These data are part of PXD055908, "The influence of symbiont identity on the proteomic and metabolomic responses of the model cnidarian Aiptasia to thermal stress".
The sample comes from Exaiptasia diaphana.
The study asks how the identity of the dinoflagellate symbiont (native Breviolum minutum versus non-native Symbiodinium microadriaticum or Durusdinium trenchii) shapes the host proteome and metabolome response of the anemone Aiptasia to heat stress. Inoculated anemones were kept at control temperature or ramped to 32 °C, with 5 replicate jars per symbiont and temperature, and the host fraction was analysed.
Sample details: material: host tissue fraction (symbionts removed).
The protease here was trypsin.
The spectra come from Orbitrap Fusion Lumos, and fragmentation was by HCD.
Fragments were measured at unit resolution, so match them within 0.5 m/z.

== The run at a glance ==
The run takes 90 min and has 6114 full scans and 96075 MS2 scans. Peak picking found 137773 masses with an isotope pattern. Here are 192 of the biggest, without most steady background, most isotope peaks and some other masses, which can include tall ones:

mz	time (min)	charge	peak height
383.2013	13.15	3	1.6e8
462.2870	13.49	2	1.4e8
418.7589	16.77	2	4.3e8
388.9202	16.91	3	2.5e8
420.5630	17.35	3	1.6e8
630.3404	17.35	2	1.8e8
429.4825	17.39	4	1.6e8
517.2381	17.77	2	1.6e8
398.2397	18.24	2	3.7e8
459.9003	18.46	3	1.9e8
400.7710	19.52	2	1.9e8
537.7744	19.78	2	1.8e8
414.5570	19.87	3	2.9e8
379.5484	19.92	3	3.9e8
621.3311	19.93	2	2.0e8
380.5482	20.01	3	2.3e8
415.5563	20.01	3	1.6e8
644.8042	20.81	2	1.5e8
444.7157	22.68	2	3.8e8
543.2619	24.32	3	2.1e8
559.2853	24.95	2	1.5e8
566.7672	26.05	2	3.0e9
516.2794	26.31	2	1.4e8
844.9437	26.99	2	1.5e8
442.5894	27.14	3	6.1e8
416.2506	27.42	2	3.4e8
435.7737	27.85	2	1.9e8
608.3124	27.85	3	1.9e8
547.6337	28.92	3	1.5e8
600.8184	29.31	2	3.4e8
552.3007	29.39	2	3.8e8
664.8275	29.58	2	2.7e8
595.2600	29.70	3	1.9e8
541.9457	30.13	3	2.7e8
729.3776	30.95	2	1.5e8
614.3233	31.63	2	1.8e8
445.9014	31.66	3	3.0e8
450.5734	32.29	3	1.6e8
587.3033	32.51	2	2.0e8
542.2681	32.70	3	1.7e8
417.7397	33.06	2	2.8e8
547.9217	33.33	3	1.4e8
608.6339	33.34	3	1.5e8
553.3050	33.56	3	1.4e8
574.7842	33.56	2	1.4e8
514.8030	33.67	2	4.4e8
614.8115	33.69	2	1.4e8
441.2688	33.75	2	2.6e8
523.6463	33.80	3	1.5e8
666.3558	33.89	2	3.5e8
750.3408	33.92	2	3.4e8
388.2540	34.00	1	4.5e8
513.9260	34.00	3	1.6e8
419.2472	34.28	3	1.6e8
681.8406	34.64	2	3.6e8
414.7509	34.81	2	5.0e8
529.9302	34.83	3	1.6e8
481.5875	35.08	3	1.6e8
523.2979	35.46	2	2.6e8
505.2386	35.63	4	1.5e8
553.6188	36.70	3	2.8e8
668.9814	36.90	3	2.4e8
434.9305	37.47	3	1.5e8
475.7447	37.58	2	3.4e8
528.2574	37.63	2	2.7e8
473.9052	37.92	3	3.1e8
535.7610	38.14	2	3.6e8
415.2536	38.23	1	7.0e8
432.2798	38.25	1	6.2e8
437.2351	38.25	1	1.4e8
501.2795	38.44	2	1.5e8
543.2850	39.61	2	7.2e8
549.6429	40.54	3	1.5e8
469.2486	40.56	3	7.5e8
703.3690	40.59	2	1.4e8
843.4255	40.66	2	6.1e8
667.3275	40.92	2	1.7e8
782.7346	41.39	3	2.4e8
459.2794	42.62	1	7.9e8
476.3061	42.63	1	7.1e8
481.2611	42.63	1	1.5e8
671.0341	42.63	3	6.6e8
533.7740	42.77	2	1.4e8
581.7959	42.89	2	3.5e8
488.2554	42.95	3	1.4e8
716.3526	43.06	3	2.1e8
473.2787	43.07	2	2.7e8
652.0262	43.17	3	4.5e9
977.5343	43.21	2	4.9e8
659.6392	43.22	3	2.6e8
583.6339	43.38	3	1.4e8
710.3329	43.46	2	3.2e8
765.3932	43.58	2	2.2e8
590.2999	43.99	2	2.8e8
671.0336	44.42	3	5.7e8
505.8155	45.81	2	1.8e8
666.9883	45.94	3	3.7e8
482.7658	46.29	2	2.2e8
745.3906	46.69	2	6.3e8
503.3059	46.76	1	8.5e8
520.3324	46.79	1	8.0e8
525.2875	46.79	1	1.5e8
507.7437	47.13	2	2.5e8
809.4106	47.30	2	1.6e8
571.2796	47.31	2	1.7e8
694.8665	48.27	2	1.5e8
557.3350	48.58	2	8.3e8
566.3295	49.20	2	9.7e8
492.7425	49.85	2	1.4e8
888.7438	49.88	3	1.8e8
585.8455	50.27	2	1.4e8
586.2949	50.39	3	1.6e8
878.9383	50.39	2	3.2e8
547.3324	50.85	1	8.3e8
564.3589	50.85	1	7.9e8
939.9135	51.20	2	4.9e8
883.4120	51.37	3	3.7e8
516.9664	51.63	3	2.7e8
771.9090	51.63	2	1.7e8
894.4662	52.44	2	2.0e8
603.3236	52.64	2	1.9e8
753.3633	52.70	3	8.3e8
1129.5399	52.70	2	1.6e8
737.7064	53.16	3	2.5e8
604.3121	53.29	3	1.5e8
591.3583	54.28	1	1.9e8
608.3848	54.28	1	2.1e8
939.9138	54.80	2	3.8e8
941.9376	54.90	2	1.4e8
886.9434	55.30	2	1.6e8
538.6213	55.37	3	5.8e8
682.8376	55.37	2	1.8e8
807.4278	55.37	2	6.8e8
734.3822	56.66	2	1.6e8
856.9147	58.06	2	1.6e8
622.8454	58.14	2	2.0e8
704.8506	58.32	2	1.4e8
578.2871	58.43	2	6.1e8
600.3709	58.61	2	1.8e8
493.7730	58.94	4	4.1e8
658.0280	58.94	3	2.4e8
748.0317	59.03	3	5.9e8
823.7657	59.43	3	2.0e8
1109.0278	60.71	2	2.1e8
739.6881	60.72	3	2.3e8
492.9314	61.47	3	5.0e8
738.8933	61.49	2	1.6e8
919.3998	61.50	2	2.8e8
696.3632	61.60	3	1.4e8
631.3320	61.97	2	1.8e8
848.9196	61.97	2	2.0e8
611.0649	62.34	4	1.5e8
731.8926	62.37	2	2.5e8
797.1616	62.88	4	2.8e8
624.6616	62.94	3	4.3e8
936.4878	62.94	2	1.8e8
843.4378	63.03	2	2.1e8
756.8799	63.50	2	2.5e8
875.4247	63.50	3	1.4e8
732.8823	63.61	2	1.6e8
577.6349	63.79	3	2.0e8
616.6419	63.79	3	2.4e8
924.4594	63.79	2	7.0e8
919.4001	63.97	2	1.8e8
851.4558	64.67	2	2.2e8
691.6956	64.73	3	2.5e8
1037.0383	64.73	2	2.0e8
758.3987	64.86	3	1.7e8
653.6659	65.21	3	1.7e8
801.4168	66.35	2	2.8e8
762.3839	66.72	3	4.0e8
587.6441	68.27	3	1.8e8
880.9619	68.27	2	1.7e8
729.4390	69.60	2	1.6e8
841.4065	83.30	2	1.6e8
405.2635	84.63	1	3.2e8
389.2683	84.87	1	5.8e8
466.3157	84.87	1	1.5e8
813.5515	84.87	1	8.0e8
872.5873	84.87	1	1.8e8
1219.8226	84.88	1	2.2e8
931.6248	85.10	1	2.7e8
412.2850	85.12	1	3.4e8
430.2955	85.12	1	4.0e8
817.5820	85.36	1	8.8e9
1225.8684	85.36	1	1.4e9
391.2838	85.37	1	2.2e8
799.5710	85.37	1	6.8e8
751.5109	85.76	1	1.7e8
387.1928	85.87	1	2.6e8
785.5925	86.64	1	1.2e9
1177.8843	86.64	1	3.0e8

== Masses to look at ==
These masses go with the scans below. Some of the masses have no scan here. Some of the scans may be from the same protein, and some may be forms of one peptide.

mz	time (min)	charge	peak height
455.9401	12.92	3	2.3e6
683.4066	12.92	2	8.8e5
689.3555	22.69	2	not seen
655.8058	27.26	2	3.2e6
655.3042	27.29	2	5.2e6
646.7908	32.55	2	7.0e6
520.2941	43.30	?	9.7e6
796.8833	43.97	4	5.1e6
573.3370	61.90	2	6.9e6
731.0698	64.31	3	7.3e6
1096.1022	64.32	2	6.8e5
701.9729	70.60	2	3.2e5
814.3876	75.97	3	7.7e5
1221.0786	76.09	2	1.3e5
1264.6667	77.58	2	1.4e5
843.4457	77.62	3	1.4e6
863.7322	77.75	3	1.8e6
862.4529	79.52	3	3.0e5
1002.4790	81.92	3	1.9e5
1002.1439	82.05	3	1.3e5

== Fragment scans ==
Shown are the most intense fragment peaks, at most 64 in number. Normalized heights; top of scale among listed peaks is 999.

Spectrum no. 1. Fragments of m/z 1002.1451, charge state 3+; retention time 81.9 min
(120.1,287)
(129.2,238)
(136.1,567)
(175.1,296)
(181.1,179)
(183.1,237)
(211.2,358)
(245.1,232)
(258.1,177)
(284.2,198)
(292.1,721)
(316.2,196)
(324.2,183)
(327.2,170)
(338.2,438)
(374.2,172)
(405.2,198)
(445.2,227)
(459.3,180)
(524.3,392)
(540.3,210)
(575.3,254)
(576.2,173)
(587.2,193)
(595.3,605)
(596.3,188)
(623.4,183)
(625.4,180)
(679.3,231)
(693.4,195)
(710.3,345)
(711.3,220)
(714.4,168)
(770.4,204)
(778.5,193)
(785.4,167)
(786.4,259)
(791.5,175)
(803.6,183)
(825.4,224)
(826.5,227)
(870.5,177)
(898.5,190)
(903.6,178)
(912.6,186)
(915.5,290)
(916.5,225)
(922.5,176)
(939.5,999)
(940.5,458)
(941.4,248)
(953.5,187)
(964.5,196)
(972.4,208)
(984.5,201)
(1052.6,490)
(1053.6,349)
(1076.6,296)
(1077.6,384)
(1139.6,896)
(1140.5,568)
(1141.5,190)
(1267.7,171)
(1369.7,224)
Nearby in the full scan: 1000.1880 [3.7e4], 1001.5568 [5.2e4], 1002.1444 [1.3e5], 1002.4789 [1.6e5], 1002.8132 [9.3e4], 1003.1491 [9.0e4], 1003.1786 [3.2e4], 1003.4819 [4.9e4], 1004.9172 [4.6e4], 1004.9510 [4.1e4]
Assignments: y1 175.1 | y2 338.2 | y3 524.3 | y4 595.3 | y5 710.3 | y6 825.4 | y7 939.5 | y8 1052.6 | y9 1139.6 | y10 1267.7 | b2 292.1 | b3 405.2 | b7 803.6 | y5-NH3 693.4 | b5-H2O 575.3 | b7-H2O 785.4 | b7-NH3 786.4 | b8-H2O 898.5 | Imm-F 120.1 | Imm-Y 136.1 | y4 M+1 596.3 | y7 M+1 940.5 | y8 M+1 1053.6 | y9 M+1 1140.5
Proposed peptides:
1. YQLSTPIIFSLDEETQSINDDAWYR: 99%

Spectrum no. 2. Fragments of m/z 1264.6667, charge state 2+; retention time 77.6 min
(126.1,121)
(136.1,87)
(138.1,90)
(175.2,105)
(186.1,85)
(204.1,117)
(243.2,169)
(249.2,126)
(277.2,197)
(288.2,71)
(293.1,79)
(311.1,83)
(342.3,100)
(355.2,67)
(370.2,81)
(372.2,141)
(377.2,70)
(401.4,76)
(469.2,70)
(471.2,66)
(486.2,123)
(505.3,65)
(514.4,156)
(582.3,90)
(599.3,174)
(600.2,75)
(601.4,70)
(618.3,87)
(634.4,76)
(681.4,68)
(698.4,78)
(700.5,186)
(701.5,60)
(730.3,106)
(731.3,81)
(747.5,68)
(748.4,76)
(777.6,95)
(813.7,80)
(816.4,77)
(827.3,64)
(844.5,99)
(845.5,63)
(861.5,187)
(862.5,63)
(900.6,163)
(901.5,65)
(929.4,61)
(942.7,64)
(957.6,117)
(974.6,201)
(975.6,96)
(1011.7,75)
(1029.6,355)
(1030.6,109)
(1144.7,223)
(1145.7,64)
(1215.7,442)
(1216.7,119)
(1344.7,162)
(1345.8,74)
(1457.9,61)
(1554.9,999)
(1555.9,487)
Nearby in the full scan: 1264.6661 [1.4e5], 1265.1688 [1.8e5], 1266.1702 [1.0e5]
Assignments: y1 175.2 | y2 288.2 | y3 401.4 | y4 514.4 | y6 700.5 | y7 813.7 | y8 900.6 | y9 1029.6 | y10 1144.7 | y11 1215.7 | y12 1344.7 | y13 1457.9 | y14 1554.9 | b2 277.2 | b5 618.3 | b6 747.5 | b7 861.5 | b8 974.6 | b6-NH3 730.3 | b7-NH3 844.5 | b8-NH3 957.6 | a2 249.2 | Imm-Y 136.1 | y6 M+1 701.5 | b7-NH3 M+1 845.5 | b7 M+1 862.5 | y8 M+1 901.5 | b8 M+1 975.6 | y9 M+1 1030.6 | y10 M+1 1145.7 | y11 M+1 1216.7 | y12 M+1 1345.8 | y14 M+1 1555.9
Proposed peptides:
1. IYVNQENLPLEADESLGELLIR: 99%

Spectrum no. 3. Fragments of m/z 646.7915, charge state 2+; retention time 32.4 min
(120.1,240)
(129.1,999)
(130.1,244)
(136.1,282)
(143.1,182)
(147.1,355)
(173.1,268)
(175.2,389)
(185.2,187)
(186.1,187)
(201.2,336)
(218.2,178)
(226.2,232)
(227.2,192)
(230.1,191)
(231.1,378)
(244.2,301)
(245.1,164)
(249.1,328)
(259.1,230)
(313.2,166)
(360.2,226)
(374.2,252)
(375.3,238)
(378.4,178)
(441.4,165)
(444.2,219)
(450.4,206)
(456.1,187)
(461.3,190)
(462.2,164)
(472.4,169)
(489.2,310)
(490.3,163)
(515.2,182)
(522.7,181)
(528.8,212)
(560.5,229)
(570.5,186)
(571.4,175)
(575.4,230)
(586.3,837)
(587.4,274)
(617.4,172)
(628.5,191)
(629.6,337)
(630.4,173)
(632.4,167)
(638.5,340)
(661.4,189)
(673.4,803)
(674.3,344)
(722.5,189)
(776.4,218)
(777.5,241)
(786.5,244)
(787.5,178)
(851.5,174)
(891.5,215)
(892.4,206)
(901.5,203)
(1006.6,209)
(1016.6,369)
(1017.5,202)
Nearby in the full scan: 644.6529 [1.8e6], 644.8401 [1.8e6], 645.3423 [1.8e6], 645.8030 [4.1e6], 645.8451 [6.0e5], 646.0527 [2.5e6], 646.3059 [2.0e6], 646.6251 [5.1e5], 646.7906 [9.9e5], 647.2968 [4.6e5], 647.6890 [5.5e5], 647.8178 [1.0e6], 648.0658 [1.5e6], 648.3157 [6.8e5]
Assignments: y1 175.2 | y3 360.2 | y5 586.3 | y6 673.4 | y7 786.5 | y8 901.5 | y9 1016.6 | b2-H2O 259.1 | b3-H2O 374.2 | a2 249.1 | a7 776.4 | b4-H2O or y4 489.2 | Imm-F 120.1 | y5 M+1 587.4 | y6 M+1 674.3 | y9 M+1 1017.5
Proposed peptides:
1. EFDDLSPEGQR: 99%

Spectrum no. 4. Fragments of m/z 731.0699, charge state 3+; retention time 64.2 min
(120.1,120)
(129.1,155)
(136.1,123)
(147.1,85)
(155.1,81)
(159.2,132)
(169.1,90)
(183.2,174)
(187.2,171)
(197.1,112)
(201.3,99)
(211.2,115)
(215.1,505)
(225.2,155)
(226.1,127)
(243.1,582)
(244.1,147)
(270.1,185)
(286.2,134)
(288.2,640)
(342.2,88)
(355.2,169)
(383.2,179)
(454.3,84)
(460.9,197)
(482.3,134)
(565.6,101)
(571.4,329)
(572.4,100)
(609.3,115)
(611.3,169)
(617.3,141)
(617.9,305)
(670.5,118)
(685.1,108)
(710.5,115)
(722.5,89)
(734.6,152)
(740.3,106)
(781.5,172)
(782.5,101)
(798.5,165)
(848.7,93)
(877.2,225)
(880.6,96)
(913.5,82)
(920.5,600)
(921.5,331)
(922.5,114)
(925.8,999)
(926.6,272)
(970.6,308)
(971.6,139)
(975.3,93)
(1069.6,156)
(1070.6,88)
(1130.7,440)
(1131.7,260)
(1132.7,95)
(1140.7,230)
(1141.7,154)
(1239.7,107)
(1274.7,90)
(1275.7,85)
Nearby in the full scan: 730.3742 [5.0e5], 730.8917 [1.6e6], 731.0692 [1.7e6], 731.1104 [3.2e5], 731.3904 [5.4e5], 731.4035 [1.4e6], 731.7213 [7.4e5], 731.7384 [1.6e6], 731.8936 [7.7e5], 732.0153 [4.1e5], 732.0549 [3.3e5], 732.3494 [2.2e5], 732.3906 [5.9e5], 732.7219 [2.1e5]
Assignments: y2 288.2 | y5 571.4 | y5^2+ 286.2 | y6 670.5 | y7 798.5 | y8 913.5 | y9 970.6 | y10 1069.6 | y11 1140.7 | y12 1239.7 | y13^2+ 685.1 | y14^2+ 734.6 | y16^2+ 848.7 | y17^2+ 877.2 | y18^2+ 925.8 | y19^2+ 975.3 | b2 243.1 | b3 342.2 | y7-NH3 781.5 | b2-H2O 225.2 | a2 215.1 | b6 or b12^2+ 611.3 | y5 M+1 572.4 | y7-NH3 M+1 782.5 | y9 M+1 971.6 | y10 M+1 1070.6 | y11 M+1 1141.7
Proposed peptides:
1. ELVPGDIVEVAVGDKVPADIR: 99%

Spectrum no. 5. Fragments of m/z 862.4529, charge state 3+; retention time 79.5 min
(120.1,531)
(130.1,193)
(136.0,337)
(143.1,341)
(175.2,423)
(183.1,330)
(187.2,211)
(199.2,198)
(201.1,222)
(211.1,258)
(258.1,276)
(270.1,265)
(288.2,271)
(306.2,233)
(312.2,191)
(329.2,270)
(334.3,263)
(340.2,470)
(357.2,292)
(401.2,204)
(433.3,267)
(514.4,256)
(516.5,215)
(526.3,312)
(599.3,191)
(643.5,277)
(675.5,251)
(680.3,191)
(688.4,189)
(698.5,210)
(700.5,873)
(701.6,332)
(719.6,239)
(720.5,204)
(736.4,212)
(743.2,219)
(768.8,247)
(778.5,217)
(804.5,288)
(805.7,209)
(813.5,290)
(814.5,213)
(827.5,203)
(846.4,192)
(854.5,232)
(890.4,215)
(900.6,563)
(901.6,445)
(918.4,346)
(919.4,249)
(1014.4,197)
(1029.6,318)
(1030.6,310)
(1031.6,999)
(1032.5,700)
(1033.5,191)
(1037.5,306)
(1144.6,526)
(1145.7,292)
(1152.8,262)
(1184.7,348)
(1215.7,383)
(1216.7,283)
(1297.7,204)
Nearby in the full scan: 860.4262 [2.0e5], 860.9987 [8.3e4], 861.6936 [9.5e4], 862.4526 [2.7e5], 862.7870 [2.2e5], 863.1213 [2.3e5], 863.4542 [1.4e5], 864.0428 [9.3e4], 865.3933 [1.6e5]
Relative to scan 2, this peptide measures about 57.02 Da heavier. The peaks in common include that scan's y3, y4, y6, y7, y8, y9, y10 and y11. Shifted by that mass: scan 2's b2 to 334.3, b6 to 804.5, b7 to 918.4, b8 to 1031.6.
Assignments: y1 175.2 | y2 288.2 | y3 401.2 | y4 514.4 | y5 643.5 | y6 700.5 | y7 813.5 | y8 900.6 | y9 1029.6 | y10 1144.6 | y11 1215.7 | b2 334.3 | b3 433.3 | b6 804.5 | b7 918.4 | b8 1031.6 | b8^2+ 516.5 | y2-H2O 270.1 | b8-NH3 1014.4 | a1 143.1 | a2 306.2 | a7 890.4 | Imm-Y 136.0 | y6 M+1 701.6 | b7 M+1 919.4 | b8 M+1 1032.5 | y10 M+1 1145.7 | y11 M+1 1216.7
Proposed peptides:
1. (+57.02)-IYVNQENLPLEADESLGELLIR: 55%

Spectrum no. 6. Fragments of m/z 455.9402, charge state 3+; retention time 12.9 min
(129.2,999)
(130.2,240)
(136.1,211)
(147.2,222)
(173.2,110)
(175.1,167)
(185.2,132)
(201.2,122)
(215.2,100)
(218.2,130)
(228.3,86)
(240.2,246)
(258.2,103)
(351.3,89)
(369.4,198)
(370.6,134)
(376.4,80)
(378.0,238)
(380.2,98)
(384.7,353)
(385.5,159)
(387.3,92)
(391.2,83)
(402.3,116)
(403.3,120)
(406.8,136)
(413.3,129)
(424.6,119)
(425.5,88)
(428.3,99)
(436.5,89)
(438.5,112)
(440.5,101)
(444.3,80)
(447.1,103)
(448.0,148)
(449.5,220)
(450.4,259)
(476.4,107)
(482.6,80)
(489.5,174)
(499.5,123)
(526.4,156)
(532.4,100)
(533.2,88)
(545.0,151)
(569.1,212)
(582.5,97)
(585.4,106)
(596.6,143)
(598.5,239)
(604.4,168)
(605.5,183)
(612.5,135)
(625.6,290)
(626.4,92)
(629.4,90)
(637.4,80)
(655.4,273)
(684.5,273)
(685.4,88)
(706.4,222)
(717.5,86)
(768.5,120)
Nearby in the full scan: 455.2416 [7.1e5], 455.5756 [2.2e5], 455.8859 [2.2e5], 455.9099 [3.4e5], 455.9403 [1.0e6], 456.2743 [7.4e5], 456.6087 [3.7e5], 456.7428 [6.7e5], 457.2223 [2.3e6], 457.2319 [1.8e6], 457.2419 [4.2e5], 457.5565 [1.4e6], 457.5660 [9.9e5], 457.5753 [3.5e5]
Assignments: y1 175.1 | y3 402.3 | y5 598.5 | y6^2+ 378.0 | y8^2+ 499.5 | b3 369.4 | b5 612.5 | b6 768.5 | b6^2+ 384.7 | b8^2+ 482.6 | b9^2+ 532.4 | b10^2+ 596.6 | b3-H2O 351.3 | a2 or b3^2+ 185.2
Proposed peptides:
1. VLRQDRPVVQR: 98%

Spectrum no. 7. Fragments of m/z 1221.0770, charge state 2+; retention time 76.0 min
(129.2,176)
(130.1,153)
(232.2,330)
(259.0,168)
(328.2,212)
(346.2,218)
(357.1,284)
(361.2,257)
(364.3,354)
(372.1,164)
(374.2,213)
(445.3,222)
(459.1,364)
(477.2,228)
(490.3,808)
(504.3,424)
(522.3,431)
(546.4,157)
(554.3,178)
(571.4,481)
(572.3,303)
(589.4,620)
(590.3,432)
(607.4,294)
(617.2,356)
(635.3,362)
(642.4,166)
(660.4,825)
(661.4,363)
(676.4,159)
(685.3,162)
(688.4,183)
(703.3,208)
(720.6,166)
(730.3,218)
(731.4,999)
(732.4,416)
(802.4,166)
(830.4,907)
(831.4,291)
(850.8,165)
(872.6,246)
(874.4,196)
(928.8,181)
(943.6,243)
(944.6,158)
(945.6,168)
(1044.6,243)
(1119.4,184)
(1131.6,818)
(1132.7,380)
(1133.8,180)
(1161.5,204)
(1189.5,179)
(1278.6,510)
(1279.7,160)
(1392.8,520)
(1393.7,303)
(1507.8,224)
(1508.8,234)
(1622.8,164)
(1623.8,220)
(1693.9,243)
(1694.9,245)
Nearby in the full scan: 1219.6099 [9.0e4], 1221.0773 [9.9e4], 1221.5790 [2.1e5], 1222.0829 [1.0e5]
Assignments: y2 232.2 | y3 361.2 | y4 490.3 | y5 589.4 | y6 660.4 | y7 731.4 | y8 830.4 | y9 943.6 | y10 1044.6 | y11 1131.6 | y12 1278.6 | y13 1392.8 | y14 1507.8 | y15 1622.8 | y16 1693.9 | b5 522.3 | b6 635.3 | y6-H2O 642.4 | b4-H2O 357.1 | b5-H2O 504.3 | b6-H2O 617.2 | b7-H2O 730.3 | b8-NH3 802.4 | a6 607.4 | y6 M+1 661.4 | y7 M+1 732.4 | y8 M+1 831.4 | y9 M+1 944.6 | y11 M+1 1132.7 | y12 M+1 1279.7 | y13 M+1 1393.7 | y14 M+1 1508.8 | y16 M+1 1694.9
Proposed peptides:
1. SASEM(+15.99)ILADDNFSTIVAAVEEGR: 99%

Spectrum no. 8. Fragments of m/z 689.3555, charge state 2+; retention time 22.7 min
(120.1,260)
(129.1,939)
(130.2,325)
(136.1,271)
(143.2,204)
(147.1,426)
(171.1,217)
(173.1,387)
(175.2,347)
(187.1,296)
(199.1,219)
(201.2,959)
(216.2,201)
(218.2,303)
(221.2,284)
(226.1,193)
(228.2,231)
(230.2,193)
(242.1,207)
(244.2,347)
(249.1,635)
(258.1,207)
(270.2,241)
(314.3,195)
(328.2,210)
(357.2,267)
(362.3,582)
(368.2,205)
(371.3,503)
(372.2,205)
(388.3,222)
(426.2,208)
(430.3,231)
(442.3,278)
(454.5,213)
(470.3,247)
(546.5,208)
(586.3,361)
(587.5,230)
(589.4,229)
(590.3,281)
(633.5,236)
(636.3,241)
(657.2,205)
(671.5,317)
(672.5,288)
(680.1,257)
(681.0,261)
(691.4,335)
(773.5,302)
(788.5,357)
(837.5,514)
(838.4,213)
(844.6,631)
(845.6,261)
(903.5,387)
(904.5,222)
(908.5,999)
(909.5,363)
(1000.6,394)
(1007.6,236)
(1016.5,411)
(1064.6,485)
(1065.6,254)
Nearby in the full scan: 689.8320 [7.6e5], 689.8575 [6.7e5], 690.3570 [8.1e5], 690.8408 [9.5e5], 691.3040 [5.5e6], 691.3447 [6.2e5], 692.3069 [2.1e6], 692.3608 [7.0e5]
Assignments: y1 147.1 | y2 218.2 | y4 388.3 | y6 546.5 | y7 633.5 | y9 837.5 | y10 908.5 | y11 1007.6 | y12 1064.6 | y13^2+ 589.4 | b2 201.2 | b3 314.3 | b4 371.3 | b5 470.3 | y1-H2O 129.1 | a2 173.1 | a5 442.3 | y9 M+1 838.4 | y10 M+1 909.5 | y12 M+1 1065.6
Proposed peptides:
1. AEIGVAM(+15.99)GSGTAVAK: 99%

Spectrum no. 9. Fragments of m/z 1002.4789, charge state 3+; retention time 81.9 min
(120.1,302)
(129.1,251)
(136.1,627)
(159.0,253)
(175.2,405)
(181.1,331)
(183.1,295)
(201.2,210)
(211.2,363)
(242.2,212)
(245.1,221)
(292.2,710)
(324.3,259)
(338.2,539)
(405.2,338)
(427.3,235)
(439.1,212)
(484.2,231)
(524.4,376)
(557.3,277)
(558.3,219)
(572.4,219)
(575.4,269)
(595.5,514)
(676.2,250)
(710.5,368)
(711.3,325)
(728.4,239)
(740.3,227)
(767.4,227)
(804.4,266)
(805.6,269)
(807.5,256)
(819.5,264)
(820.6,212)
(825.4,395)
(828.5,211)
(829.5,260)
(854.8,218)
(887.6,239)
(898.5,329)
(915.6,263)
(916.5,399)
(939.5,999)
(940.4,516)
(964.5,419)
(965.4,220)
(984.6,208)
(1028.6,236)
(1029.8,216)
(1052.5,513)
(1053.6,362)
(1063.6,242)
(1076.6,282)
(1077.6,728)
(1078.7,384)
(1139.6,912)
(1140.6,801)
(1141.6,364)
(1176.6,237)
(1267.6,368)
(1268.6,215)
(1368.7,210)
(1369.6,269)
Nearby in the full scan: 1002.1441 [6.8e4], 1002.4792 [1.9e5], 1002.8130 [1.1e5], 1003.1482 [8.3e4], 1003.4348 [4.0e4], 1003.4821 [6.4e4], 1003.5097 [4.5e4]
Assignments: y1 175.2 | y2 338.2 | y3 524.4 | y4 595.5 | y5 710.5 | y6 825.4 | y7 939.5 | y8 1052.5 | y9 1139.6 | y10 1267.6 | y11 1368.7 | b2 292.2 | b3 405.2 | b8 916.5 | b9 1063.6 | b5-H2O 575.4 | Imm-F 120.1 | Imm-Y 136.1 | Imm-W 159.0 | y7 M+1 940.4 | y8 M+1 1053.6 | y9 M+1 1140.6 | y10 M+1 1268.6
Proposed peptides:
1. YQLSTPIIFSLDEETQSINDDAWYR with an M+1 precursor: 98%

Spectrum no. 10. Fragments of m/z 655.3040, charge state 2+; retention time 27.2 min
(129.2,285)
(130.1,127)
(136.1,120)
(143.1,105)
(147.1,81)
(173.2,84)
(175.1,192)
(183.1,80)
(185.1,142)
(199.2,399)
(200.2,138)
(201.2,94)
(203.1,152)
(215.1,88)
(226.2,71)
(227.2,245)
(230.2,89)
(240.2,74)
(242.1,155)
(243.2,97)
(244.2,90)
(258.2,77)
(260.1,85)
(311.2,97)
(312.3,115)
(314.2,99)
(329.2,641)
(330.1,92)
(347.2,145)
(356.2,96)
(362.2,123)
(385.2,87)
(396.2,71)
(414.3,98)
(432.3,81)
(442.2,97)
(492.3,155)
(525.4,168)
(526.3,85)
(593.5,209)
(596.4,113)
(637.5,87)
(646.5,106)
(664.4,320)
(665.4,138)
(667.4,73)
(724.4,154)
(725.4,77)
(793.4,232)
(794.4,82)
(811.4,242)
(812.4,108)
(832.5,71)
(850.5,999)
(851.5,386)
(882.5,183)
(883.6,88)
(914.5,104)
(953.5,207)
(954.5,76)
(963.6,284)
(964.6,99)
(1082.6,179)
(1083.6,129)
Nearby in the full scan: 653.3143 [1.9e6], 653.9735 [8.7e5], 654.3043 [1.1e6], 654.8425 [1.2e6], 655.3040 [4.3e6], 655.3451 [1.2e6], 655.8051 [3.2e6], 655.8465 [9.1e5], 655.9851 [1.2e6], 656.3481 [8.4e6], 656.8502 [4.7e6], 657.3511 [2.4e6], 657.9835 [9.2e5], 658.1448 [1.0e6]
Assignments: y3 329.2 | y4 492.3 | y5 593.5 | y6 664.4 | y7 793.4 | y8 850.5 | y9 963.6 | b2 203.1 | b3 260.1 | b4 347.2 | y2-NH3 215.1 | y3-H2O 311.2 | y3-NH3 312.3 | y8-H2O 832.5 | b2-H2O 185.1 | b3-H2O 242.1 | b5-H2O 442.2 | a5 432.3 | a2 or y1 175.1 | Imm-Y 136.1 | y6 M+1 665.4 | y7 M+1 794.4 | y8 M+1 851.5 | y9 M+1 964.6
Proposed peptides:
1. DSGSIGEATYPGR: 99%

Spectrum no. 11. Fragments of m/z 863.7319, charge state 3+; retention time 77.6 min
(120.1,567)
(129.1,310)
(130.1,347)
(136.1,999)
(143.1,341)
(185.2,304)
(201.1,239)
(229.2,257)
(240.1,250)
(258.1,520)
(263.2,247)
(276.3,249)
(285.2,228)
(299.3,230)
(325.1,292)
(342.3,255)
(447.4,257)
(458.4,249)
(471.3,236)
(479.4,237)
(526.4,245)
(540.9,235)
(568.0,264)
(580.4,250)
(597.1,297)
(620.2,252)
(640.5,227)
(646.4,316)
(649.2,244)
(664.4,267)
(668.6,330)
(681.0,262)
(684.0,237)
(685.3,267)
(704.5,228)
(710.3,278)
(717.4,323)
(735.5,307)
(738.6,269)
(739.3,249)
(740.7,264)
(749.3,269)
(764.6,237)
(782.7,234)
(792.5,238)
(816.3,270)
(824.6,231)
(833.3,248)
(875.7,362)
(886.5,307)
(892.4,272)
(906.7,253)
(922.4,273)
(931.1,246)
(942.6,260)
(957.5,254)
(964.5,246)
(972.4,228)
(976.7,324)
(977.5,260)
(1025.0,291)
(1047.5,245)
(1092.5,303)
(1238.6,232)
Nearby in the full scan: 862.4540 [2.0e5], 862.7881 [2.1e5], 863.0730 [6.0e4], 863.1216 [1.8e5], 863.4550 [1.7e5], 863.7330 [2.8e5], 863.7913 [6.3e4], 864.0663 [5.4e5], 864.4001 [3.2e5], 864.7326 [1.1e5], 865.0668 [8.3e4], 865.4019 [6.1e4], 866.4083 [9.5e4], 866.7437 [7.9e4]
Assignments: no ion series assigned
Proposed peptides: not identified

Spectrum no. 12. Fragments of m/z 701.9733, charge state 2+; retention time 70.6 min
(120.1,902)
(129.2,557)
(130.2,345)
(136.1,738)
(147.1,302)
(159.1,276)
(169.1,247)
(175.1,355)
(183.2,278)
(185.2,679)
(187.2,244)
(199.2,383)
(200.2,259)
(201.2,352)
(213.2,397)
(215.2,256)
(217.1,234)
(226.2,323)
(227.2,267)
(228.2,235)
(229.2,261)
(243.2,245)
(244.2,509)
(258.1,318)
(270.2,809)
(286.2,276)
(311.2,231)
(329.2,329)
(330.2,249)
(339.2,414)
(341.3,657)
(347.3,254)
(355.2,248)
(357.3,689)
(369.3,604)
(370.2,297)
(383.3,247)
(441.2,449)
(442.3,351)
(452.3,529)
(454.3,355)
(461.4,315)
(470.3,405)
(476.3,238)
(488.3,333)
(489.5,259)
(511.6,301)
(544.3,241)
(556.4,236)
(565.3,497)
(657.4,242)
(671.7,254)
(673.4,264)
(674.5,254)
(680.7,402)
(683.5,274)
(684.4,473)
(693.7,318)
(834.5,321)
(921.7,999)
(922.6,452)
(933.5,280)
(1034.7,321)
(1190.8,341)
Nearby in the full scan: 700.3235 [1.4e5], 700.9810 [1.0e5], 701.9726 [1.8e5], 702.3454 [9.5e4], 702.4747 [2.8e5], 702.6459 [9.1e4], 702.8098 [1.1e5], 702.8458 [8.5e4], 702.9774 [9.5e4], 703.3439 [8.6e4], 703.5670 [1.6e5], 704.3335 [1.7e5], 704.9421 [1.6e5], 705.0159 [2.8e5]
Assignments: y1 147.1 | y3 357.3 | y4 470.3 | y8 921.7 | y8^2+ 461.4 | y9 1034.7 | y11 1190.8 | b2 213.2 | b3 270.2 | b4 369.3 | y1-H2O 129.2 | y2-NH3 243.2 | y3-H2O 339.2 | y4-H2O 452.3 | a2 185.2 | a4 341.3 | y8 M+1 922.6
Proposed peptides:
1. VLGVIPQLIIPIK: 85%
2. VLGVIPQLIIIPK: 10%
Two adjacent residues could be the other way round.

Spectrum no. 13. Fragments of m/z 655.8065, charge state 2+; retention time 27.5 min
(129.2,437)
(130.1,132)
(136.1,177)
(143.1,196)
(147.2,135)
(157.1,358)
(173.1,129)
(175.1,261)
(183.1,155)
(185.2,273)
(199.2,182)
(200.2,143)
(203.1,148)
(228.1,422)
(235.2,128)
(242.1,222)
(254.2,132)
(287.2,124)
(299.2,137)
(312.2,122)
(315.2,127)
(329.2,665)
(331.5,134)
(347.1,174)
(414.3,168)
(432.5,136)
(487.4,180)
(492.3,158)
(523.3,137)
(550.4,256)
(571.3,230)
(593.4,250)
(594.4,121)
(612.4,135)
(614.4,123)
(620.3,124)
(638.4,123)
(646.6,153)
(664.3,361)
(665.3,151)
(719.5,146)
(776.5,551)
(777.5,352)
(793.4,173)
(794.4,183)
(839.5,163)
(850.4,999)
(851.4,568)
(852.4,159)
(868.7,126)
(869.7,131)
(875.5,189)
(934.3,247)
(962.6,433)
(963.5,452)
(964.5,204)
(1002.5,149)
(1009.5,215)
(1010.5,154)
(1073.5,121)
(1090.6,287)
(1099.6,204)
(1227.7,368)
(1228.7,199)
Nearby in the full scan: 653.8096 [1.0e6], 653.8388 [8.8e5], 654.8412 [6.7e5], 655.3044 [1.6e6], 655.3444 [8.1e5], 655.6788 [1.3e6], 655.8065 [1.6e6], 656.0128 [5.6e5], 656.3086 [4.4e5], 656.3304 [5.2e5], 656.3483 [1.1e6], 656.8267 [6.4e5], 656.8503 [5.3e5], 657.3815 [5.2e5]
Assignments: y3 329.2 | y4 492.3 | y5 593.4 | y6 664.3 | y7 793.4 | y8 850.4 | y9 963.5 | b2 203.1 | b4 347.1 | y1-H2O 157.1 | y3-NH3 312.2 | b2-H2O 185.2 | b3-H2O 242.1 | y1 or a2 175.1 | parent-H2O^2+ 646.6 | Imm-Y 136.1 | y5 M+1 594.4 | y6 M+1 665.3 | y8 M+1 851.4 | y9 M+1 964.5
Proposed peptides:
1. DSGSIGEATYPGR with an M+1 precursor: 99%

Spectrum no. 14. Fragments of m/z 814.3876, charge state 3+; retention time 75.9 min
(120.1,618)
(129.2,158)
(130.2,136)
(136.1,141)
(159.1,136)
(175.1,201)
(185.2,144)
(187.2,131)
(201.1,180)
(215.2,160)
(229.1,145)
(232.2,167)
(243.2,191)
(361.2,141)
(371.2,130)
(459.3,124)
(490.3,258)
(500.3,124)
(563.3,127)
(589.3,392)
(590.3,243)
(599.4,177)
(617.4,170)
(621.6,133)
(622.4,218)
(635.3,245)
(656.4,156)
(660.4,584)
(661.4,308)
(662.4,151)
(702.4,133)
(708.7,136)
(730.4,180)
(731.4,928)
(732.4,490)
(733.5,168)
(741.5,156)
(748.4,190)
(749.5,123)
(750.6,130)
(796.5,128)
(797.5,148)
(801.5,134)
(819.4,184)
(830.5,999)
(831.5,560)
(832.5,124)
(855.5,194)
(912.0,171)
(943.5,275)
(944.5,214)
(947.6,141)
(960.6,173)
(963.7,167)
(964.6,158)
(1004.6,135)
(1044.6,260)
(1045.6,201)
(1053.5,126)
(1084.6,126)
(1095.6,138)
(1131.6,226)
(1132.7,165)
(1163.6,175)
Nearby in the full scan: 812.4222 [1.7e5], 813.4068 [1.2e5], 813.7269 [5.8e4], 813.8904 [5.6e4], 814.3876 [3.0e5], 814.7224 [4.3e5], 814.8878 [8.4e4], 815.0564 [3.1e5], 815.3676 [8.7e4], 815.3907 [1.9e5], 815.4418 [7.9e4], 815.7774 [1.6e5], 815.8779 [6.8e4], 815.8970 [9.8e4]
The same neutral mass as scan 7, in a different charge state and at about the same time. Shared peaks include scan 7's y4, y5, y6, y7, y8, y9, y10 and y11.
Assignments: y1 175.1 | y2 232.2 | y3 361.2 | y4 490.3 | y5 589.3 | y6 660.4 | y7 731.4 | y8 830.5 | y9 943.5 | y10 1044.6 | y11 1131.6 | y18^2+ 960.6 | b2 159.1 | b6 635.3 | b7 748.4 | b8 819.4 | b11 1163.6 | y2-NH3 215.2 | b7-H2O 730.4 | b8-H2O 801.5 | b15-H2O^2+ 797.5 | Imm-F 120.1 | y6 M+1 661.4 | y7 M+1 732.4 | y8 M+1 831.5 | y10 M+1 1045.6 | y11 M+1 1132.7
Proposed peptides:
1. SASEM(+15.99)ILADDNFSTIVAAVEEGR: 99%

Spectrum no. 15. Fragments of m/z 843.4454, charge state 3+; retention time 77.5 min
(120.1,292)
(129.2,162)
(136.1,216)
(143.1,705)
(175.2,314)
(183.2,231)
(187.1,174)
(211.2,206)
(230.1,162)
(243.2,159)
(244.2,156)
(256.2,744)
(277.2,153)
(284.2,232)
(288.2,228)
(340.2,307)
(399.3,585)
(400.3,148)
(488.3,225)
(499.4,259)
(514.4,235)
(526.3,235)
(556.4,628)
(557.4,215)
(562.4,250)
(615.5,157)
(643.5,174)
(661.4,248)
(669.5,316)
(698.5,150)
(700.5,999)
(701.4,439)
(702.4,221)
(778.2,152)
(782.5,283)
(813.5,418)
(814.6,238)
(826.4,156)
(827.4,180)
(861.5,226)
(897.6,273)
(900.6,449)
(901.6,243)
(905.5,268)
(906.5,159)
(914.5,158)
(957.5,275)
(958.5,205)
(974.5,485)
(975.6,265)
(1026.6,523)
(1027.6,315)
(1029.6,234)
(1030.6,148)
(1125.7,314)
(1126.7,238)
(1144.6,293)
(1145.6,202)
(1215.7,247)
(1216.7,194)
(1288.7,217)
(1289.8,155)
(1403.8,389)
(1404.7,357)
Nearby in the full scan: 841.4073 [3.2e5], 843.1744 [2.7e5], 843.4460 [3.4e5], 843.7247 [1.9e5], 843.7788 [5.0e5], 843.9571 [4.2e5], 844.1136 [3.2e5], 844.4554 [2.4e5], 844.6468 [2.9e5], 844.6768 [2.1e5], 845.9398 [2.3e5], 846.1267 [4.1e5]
Same neutral mass as scan 2, in a different charge state and at about the same time. Recurring here: that scan's y2, y4, y6, y7, y8, y9, y10 and y11.
Assignments: y1 175.2 | y2 288.2 | y4 514.4 | y5 643.5 | y6 700.5 | y7 813.5 | y8 900.6 | y9 1029.6 | y10 1144.6 | y11 1215.7 | y14^2+ 778.2 | b2 277.2 | b7 861.5 | b8 974.5 | b8-NH3 957.5 | Imm-Y 136.1 | y6 M+1 701.4 | y7 M+1 814.6 | y8 M+1 901.6 | b8-NH3 M+1 958.5 | b8 M+1 975.6 | y9 M+1 1030.6 | y10 M+1 1145.6 | y11 M+1 1216.7
Proposed peptides:
1. IYVNQENLPLEADESLGELLIR: 99%

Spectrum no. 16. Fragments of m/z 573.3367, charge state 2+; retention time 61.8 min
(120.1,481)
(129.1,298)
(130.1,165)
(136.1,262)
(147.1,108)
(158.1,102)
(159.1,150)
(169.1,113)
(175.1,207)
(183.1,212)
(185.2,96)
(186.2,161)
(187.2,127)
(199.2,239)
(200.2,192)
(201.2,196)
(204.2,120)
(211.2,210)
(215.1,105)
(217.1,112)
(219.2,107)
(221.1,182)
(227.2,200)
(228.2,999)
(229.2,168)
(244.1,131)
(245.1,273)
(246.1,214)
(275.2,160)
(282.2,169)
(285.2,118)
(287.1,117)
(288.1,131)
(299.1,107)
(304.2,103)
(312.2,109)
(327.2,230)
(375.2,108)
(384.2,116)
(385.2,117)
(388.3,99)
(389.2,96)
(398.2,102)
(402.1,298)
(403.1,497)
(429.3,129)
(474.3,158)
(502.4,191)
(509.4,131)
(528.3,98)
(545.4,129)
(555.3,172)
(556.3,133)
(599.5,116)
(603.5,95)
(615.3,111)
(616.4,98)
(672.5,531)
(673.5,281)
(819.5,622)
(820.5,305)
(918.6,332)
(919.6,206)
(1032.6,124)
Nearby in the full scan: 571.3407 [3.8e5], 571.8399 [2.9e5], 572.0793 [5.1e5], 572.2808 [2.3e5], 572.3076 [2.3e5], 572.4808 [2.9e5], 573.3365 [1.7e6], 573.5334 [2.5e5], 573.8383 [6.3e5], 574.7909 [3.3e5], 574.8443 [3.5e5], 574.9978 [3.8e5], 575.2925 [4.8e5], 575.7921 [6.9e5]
Assignments: y1 147.1 | y2 204.2 | y3 275.2 | y4 388.3 | y5 502.4 | y6 615.3 | y7 672.5 | y8 819.5 | y9 918.6 | y10 1032.6 | b2 228.2 | b3 327.2 | b4 474.3 | y1-H2O 129.1 | y2-H2O 186.2 | b2-NH3 211.2 | a3 299.1 | Imm-F 120.1 | y7 M+1 673.5 | y8 M+1 820.5 | y9 M+1 919.6
Proposed peptides:
1. LNVFGLNLAGK: 99%

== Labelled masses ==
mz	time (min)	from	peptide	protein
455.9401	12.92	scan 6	VLRQDRPVVQR	Calcium-transporting ATPase (A0A913XKK2)
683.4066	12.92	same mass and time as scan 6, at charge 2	VLRQDRPVVQR	Calcium-transporting ATPase (A0A913XKK2)
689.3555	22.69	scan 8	AEIGVAM(+15.99)GSGTAVAK	Calcium-transporting ATPase (A0A913XKK2)
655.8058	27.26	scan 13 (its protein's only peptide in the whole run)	DSGSIGEATYPGR with an M+1 precursor	G-protein coupled receptors family 1 profile domain-containing protein (A0A913X7H3) (rests on one peptide)
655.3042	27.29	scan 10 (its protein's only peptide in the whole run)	DSGSIGEATYPGR	G-protein coupled receptors family 1 profile domain-containing protein (A0A913X7H3) (rests on one peptide)
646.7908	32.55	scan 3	EFDDLSPEGQR	Calcium-transporting ATPase (A0A913XKK2)
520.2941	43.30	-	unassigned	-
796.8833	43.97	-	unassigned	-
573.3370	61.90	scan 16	LNVFGLNLAGK	Calcium-transporting ATPase (A0A913XKK2)
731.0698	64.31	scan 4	ELVPGDIVEVAVGDKVPADIR	Calcium-transporting ATPase (A0A913XKK2)
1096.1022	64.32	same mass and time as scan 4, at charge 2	ELVPGDIVEVAVGDKVPADIR	Calcium-transporting ATPase (A0A913XKK2)
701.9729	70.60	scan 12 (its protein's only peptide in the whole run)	VLGVIPQLIIPIK	Uncharacterized protein (A0A913X089) (rests on one peptide)
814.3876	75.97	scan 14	SASEM(+15.99)ILADDNFSTIVAAVEEGR	Calcium-transporting ATPase (A0A913XKK2)
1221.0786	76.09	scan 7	SASEM(+15.99)ILADDNFSTIVAAVEEGR	Calcium-transporting ATPase (A0A913XKK2)
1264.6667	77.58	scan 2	IYVNQENLPLEADESLGELLIR	Uncharacterized protein (A0A913XCY9)
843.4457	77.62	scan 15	IYVNQENLPLEADESLGELLIR	Uncharacterized protein (A0A913XCY9)
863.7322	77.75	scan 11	unassigned	-
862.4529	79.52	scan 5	(+57.02)-IYVNQENLPLEADESLGELLIR (uncertain)	Uncharacterized protein (A0A913XCY9), if the peptide is right
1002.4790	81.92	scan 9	YQLSTPIIFSLDEETQSINDDAWYR with an M+1 precursor	Uncharacterized protein (A0A913XCY9)
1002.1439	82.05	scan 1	YQLSTPIIFSLDEETQSINDDAWYR	Uncharacterized protein (A0A913XCY9)

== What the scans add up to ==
- Scans 1, 2, 9 and 15: 2 peptides of Uncharacterized protein (A0A913XCY9). These scans cover residues 115-139 and 554-575 of its 580 residues. Scan 5 may belong here too.
- Scans 3, 4, 6, 7, 8, 14 and 16: 6 peptides of Calcium-transporting ATPase (A0A913XKK2). These scans cover residues 129-139, 144-164, 452-462, 660-670 and 717-754 of its 1008 residues.